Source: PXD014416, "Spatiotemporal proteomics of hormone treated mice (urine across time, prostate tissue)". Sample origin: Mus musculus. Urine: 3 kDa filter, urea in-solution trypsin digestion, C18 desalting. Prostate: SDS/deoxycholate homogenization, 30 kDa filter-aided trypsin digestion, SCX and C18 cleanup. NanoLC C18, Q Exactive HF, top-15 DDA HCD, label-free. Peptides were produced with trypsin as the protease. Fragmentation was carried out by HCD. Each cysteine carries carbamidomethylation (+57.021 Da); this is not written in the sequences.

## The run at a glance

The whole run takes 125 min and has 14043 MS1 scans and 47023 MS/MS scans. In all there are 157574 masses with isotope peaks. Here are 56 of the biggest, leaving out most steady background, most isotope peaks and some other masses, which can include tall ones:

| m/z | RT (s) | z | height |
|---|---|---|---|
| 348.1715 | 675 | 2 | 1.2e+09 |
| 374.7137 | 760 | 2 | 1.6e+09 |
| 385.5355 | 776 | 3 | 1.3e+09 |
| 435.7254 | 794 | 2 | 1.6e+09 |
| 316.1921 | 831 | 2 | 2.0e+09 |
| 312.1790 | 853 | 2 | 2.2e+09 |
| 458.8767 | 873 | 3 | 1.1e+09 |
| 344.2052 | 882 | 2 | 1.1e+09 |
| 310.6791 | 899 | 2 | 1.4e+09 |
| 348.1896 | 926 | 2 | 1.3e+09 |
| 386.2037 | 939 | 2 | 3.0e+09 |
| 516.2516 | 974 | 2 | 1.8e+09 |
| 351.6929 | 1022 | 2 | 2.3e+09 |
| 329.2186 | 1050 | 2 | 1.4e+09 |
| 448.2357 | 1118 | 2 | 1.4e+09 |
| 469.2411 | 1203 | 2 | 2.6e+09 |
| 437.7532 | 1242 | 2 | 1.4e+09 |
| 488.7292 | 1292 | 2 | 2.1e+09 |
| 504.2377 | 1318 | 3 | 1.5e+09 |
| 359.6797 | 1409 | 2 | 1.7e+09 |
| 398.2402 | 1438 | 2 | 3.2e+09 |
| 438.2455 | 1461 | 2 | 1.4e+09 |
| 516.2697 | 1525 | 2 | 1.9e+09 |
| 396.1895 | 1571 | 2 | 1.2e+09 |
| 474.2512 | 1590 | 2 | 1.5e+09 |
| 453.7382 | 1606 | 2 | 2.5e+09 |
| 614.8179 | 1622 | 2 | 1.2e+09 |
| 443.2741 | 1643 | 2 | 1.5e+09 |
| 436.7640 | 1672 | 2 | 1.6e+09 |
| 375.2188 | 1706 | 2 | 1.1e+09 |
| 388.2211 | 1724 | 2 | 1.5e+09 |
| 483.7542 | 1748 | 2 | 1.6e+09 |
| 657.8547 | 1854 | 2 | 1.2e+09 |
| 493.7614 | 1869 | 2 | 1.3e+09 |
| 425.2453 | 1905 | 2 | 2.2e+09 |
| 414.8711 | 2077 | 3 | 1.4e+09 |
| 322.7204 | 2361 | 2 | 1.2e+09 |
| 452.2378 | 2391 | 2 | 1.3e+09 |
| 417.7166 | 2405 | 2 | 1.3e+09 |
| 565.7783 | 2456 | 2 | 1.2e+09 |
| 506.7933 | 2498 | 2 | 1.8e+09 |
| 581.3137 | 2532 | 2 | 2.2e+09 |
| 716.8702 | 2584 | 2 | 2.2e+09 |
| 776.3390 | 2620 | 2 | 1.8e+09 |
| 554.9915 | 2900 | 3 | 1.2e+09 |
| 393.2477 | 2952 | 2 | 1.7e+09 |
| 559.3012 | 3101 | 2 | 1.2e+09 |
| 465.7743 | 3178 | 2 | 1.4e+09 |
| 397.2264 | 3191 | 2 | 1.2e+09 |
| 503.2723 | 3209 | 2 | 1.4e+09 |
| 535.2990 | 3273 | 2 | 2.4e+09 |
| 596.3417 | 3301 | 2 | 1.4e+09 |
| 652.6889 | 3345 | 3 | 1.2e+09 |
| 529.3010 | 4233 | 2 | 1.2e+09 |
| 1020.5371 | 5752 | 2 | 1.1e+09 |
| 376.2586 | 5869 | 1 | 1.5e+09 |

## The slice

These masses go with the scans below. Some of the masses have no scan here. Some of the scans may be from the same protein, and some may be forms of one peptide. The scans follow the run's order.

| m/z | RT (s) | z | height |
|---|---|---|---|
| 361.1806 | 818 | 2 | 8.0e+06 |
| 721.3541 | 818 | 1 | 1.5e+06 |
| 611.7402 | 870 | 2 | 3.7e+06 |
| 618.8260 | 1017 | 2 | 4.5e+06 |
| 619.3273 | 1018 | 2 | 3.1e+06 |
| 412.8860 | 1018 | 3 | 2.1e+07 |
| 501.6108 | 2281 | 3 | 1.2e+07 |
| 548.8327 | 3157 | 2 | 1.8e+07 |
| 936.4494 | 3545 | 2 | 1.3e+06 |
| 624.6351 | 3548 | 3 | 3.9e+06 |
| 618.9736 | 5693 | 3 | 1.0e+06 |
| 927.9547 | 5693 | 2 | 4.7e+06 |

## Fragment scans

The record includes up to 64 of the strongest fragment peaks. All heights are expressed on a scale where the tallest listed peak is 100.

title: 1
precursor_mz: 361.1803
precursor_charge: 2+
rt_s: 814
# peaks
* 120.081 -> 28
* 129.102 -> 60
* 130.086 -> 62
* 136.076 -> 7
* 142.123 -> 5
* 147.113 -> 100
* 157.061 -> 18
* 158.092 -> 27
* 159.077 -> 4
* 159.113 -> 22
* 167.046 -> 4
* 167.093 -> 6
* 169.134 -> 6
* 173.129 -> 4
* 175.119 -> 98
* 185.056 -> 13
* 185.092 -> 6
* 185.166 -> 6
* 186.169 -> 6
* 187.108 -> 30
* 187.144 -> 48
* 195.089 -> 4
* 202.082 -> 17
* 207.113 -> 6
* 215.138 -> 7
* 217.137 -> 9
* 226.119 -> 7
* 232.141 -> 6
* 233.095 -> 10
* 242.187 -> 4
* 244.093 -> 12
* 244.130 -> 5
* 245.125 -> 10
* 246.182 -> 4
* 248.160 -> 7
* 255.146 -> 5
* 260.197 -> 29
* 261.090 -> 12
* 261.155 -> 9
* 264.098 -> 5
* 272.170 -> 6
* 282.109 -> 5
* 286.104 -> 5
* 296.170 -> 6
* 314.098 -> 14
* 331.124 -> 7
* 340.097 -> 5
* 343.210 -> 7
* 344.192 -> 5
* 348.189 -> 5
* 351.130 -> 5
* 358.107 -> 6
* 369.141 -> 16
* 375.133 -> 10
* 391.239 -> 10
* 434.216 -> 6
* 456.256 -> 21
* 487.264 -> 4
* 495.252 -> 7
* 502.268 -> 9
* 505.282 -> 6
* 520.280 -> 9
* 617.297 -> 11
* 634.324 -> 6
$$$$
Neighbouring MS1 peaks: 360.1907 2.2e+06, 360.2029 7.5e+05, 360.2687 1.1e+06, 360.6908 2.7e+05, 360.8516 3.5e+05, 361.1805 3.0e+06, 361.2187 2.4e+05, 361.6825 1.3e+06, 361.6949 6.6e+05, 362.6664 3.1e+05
Matched peaks: 147.113 -> y1, 260.197 -> y2, 391.239 -> y3, 520.280 -> y4, 634.324 -> y6, 202.082 -> b3, 331.124 -> b4, 129.102 -> y1-H2O, 130.086 -> y1-NH3, 242.187 -> y2-H2O, 502.268 -> y4-H2O, 617.297 -> y6-NH3, 244.093 -> int(GGE), 375.133 -> int(GGEM)
ID: SGGEMLK (0.95)
From: HEAT repeat-containing protein 5B (Heatr5b, Q8C547)

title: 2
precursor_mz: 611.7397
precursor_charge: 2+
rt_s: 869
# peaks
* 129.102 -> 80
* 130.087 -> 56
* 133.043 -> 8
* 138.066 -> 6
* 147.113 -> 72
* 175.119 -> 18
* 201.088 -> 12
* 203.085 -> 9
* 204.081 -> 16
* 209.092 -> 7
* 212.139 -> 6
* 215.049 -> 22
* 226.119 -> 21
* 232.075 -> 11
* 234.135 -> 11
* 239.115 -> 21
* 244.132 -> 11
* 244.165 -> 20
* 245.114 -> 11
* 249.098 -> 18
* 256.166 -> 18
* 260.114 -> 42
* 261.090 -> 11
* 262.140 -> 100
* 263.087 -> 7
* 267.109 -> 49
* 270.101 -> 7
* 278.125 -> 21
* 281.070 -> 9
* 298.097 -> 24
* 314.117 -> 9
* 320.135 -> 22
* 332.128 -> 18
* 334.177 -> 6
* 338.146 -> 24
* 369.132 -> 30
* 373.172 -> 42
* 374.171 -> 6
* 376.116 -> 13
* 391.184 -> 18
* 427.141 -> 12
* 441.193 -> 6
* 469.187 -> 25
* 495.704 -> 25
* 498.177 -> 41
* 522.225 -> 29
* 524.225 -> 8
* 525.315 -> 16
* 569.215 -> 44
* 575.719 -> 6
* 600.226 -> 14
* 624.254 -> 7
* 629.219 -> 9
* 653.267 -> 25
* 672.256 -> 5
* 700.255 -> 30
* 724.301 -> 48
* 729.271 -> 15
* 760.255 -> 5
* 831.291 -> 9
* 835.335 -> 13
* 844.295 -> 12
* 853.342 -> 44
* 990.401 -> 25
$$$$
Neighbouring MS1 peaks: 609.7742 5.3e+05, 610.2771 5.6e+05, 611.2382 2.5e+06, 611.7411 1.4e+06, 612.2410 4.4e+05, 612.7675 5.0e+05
Matched peaks: 147.113 -> y1, 262.140 -> y2, 391.184 -> y3, 522.225 -> y4, 653.267 -> y5, 724.301 -> y6, 853.342 -> y7, 990.401 -> y8, 495.704 -> y8(2+), 575.719 -> y9(2+), 232.075 -> b2, 369.132 -> b3, 498.177 -> b4, 569.215 -> b5, 700.255 -> b6, 831.291 -> b7, 129.102 -> y1-H2O, 130.087 -> y1-NH3, 244.132 -> y2-H2O, 245.114 -> y2-NH3, 373.172 -> y3-H2O, 835.335 -> y7-H2O, 204.081 -> a2, 672.256 -> a6, 201.088 -> int(EA), 203.085 -> int(AM), 239.115 -> int(HE-CO), 249.098 -> int(HE-H2O), 261.090 -> int(ME), 263.087 -> int(MM), 267.109 -> int(HE), 270.101 -> int(CH-CO), 298.097 -> int(CH), 314.117 -> int(EAM-H2O), 320.135 -> int(HEA-H2O), 332.128 -> int(EAM), 338.146 -> int(HEA), 376.116 -> int(MED), 427.141 -> int(CHE), 469.187 -> int(HEAM), 133.043 -> immonium C(cam)
ID: ACHEAMMEDK picked at isotope +1 (0.99)
From: Histo-blood group ABO system transferase (Abo, P38649)

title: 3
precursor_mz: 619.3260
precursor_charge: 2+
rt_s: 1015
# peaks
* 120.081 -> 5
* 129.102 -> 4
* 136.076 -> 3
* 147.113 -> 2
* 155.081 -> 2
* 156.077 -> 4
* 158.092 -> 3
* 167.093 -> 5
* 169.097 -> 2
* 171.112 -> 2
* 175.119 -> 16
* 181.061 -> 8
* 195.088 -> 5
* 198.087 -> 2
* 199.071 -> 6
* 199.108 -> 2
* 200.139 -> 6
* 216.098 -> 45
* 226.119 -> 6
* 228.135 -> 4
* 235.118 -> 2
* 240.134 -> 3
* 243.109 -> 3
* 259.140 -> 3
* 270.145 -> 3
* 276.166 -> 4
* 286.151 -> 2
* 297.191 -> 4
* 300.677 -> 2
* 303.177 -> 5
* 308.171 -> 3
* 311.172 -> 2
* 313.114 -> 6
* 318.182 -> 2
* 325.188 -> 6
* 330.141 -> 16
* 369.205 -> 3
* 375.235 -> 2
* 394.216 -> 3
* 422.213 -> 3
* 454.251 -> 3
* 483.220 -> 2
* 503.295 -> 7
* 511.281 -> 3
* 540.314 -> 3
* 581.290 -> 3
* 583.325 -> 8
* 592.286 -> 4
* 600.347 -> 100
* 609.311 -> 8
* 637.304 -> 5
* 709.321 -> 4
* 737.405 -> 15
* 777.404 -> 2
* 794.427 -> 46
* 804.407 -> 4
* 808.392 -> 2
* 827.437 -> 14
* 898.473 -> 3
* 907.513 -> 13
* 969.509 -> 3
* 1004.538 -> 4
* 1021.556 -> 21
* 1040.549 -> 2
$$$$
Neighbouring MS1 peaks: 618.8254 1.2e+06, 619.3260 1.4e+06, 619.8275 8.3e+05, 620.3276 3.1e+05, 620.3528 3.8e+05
Matched peaks: 175.119 -> y1, 276.166 -> y2, 375.235 -> y3, 503.295 -> y5, 600.347 -> y6, 300.677 -> y6(2+), 737.405 -> y7, 369.205 -> y7(2+), 794.427 -> y8, 907.513 -> y9, 1021.556 -> y10, 511.281 -> y10(2+), 216.098 -> b2, 330.141 -> b3, 637.304 -> b6, 158.092 -> y1-NH3, 259.140 -> y2-NH3, 583.325 -> y6-NH3, 777.404 -> y8-NH3, 198.087 -> b2-H2O, 199.071 -> b2-NH3, 313.114 -> b3-NH3, 483.220 -> b5-NH3, 609.311 -> a6, 155.081 -> int(PG), 167.093 -> int(GH-CO), 171.112 -> int(LG), 195.088 -> int(GH), 200.139 -> int(NL-CO), 226.119 -> int(PGA), 228.135 -> int(NL), 235.118 -> int(HP), 243.109 -> int(QN), 308.171 -> int(LGH), 325.188 -> int(PGAV), 422.213 -> int(NLGH)
ID: SQNLGHPGAVTR picked at isotope +1 (0.99)
From: Histo-blood group ABO system transferase (Abo, P38649)

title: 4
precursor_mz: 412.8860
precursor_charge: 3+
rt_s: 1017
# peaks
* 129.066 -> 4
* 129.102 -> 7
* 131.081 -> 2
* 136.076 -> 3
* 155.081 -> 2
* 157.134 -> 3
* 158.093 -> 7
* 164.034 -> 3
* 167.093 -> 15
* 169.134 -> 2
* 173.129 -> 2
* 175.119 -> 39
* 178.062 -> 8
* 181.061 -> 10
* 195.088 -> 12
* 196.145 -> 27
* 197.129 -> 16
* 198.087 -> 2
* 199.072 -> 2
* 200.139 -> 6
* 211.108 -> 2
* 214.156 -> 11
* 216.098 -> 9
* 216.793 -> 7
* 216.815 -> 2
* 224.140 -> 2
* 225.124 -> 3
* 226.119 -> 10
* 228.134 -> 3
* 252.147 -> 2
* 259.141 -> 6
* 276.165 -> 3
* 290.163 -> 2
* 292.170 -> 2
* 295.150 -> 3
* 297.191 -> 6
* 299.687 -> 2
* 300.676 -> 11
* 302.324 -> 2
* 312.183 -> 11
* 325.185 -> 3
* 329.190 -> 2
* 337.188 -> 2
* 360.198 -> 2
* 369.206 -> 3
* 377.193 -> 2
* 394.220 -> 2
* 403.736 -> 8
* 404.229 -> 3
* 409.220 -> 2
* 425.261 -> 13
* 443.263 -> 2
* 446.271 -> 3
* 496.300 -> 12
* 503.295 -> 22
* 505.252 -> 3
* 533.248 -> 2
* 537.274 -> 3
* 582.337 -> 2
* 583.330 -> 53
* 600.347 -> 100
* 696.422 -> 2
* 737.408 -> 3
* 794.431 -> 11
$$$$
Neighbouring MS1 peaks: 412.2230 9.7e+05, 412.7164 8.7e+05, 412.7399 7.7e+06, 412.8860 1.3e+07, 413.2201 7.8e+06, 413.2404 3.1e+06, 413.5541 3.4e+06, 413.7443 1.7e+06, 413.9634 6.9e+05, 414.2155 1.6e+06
Matched peaks: 175.119 -> y1, 276.165 -> y2, 446.271 -> y4, 503.295 -> y5, 252.147 -> y5(2+), 600.347 -> y6, 300.676 -> y6(2+), 737.408 -> y7, 369.206 -> y7(2+), 794.431 -> y8, 216.098 -> b2, 158.093 -> y1-NH3, 259.141 -> y2-NH3, 582.337 -> y6-H2O, 360.198 -> y7-H2O(2+), 198.087 -> b2-H2O, 199.072 -> b2-NH3, 129.066 -> int(GA), 155.081 -> int(PG), 167.093 -> int(GH-CO), 195.088 -> int(GH), 200.139 -> int(NL-CO), 226.119 -> int(PGA), 228.134 -> int(NL), 325.185 -> int(PGAV)
ID: SQNLGHPGAVTR (0.99)
From: Histo-blood group ABO system transferase (Abo, P38649)

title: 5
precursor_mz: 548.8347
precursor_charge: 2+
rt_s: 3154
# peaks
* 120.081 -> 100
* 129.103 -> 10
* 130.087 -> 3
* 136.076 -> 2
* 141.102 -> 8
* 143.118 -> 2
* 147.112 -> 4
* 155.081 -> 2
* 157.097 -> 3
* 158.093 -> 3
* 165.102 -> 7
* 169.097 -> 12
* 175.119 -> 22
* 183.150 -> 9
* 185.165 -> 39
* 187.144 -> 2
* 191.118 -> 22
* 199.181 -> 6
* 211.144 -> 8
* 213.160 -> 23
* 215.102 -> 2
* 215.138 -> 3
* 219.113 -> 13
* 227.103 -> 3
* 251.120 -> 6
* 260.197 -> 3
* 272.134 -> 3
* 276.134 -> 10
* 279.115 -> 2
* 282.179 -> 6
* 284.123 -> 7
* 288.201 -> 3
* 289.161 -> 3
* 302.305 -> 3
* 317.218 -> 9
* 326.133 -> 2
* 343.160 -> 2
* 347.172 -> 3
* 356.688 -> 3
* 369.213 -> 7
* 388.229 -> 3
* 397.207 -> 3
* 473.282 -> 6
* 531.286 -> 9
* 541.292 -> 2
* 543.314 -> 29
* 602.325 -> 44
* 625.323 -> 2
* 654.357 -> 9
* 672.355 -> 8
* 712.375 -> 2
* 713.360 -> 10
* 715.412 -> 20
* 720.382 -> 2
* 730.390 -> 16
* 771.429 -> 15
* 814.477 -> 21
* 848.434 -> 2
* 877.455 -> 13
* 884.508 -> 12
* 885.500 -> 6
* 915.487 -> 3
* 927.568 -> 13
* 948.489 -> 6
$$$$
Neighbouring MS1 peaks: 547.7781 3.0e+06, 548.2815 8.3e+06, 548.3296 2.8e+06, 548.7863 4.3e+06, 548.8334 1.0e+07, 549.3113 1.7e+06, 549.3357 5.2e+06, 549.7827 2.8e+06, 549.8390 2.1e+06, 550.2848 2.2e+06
Matched peaks: 147.112 -> y1, 260.197 -> y2, 317.218 -> y3, 543.314 -> y5, 672.355 -> y6, 771.429 -> y7, 884.508 -> y8, 213.160 -> b2, 129.103 -> y1-H2O, 130.087 -> y1-NH3, 185.165 -> a2, 284.123 -> int(PEG), 397.207 -> int(PEGI)
ID: VLIVEPEGIK (0.99)
From: Murinoglobulin-1 (Mug1, P28665) (or a close relative)

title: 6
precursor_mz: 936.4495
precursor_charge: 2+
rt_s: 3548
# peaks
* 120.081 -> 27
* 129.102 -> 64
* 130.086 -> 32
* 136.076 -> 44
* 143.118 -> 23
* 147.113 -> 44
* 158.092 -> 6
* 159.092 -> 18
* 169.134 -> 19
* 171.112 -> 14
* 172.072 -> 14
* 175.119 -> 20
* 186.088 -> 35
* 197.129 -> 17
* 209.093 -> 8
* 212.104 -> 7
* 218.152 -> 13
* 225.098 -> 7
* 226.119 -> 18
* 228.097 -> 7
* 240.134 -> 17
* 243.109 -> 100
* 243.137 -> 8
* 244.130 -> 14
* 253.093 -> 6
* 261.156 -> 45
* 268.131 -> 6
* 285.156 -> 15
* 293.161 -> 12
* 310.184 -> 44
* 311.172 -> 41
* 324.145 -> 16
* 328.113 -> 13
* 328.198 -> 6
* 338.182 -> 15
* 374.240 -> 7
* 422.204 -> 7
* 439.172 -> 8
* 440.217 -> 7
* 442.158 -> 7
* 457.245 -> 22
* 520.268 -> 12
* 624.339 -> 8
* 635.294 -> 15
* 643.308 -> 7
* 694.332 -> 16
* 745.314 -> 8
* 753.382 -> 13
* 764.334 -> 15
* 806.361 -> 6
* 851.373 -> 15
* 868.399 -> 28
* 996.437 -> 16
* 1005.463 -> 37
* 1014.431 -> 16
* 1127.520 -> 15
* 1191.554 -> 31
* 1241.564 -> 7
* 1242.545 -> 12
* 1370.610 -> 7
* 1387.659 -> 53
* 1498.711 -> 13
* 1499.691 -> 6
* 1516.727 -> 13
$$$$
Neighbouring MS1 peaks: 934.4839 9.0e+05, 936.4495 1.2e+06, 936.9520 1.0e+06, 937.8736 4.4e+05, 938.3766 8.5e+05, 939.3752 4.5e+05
Matched peaks: 147.113 -> y1, 261.156 -> y2, 374.240 -> y3, 624.339 -> y5, 753.382 -> y6, 868.399 -> y7, 1005.463 -> y8, 1191.554 -> y9, 1387.659 -> y11, 694.332 -> y11(2+), 1516.727 -> y12, 186.088 -> b2, 243.109 -> b3, 806.361 -> b14(2+), 129.102 -> y1-H2O, 130.086 -> y1-NH3, 244.130 -> y2-NH3, 520.268 -> y4-NH3, 851.373 -> y7-NH3, 1498.711 -> y12-H2O, 1499.691 -> y12-NH3, 225.098 -> b3-H2O, 338.182 -> b4-H2O, 158.092 -> a2, 143.118 -> int(GI-CO), 169.134 -> int(PV-CO), 171.112 -> int(GI), 172.072 -> int(NG), 197.129 -> int(PV), 253.093 -> int(HD), 285.156 -> int(NGI), 324.145 -> int(WH), 439.172 -> int(WHD), 635.294 -> int(PVWHD), 764.334 -> int(PVWHDE), 136.076 -> immonium Y, 159.092 -> immonium W
ID: ANGIEPVWHDESYLNK (0.99)
From: Histo-blood group ABO system transferase (Abo, P38649)

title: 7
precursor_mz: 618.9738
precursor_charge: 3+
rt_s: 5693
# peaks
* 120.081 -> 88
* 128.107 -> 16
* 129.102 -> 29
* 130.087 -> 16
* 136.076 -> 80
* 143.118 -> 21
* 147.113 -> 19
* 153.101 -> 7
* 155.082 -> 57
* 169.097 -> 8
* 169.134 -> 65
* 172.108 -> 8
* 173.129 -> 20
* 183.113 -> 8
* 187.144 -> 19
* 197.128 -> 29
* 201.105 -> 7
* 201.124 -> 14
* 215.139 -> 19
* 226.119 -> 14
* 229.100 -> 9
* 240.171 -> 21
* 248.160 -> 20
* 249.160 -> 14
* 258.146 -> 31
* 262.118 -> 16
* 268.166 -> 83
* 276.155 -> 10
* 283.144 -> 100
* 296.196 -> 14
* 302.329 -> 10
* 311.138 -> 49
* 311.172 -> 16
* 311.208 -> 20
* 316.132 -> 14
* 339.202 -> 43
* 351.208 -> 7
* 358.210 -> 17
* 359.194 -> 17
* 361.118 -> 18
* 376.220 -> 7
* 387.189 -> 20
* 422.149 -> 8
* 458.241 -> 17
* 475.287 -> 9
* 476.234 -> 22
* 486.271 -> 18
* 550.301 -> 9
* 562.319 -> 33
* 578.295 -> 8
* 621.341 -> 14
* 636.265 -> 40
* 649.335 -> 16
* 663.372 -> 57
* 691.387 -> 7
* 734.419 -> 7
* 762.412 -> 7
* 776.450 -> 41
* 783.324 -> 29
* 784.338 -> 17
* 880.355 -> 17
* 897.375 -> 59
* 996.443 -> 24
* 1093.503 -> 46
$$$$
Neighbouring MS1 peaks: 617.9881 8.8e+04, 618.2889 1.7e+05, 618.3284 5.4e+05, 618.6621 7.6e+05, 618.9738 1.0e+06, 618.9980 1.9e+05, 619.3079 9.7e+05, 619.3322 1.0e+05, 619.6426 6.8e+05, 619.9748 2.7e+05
Matched peaks: 147.113 -> y1, 276.155 -> y2, 476.234 -> y4, 636.265 -> y5, 783.324 -> y6, 897.375 -> y7, 996.443 -> y8, 1093.503 -> y9, 311.138 -> b2, 578.295 -> b5, 691.387 -> b6, 762.412 -> b7, 129.102 -> y1-H2O, 130.087 -> y1-NH3, 258.146 -> y2-H2O, 387.189 -> y3-H2O, 880.355 -> y7-NH3, 283.144 -> a2, 550.301 -> a5, 734.419 -> a7, 155.082 -> int(PG), 169.097 -> int(AP), 169.134 -> int(PV-CO), 197.128 -> int(PV), 262.118 -> int(NF), 268.166 -> int(LPG), 311.172 -> int(PVN), 339.202 -> int(PGLA), 361.118 -> int(CAE), 422.149 -> int(NFC), 458.241 -> int(PVNF), 120.081 -> immonium F, 136.076 -> immonium Y
ID: FYLPGLAPVNFCAEEK (0.99)
From: Transmembrane 9 superfamily member 2 (Tm9sf2, P58021)

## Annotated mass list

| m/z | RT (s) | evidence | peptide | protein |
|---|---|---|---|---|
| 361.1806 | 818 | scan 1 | SGGEMLK | Heatr5b |
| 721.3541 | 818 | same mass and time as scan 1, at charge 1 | SGGEMLK | Heatr5b |
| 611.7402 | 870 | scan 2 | ACHEAMMEDK picked at isotope +1 | Abo |
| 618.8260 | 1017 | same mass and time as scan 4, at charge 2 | SQNLGHPGAVTR | Abo |
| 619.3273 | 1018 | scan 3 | SQNLGHPGAVTR picked at isotope +1 | Abo |
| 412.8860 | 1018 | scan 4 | SQNLGHPGAVTR | Abo |
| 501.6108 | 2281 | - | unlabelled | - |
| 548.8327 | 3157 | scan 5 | VLIVEPEGIK | Mug1 (or a close relative) |
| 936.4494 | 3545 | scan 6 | ANGIEPVWHDESYLNK | Abo |
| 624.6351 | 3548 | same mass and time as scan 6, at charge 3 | ANGIEPVWHDESYLNK | Abo |
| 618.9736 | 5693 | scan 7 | FYLPGLAPVNFCAEEK | Tm9sf2 |
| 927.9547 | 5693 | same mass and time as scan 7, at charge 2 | FYLPGLAPVNFCAEEK | Tm9sf2 |

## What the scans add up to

- Scans 2, 3, 4 and 6: 3 peptides of Histo-blood group ABO system transferase (Abo, P38649). These scans cover residues 36-47 and 262-287 of its 332 residues.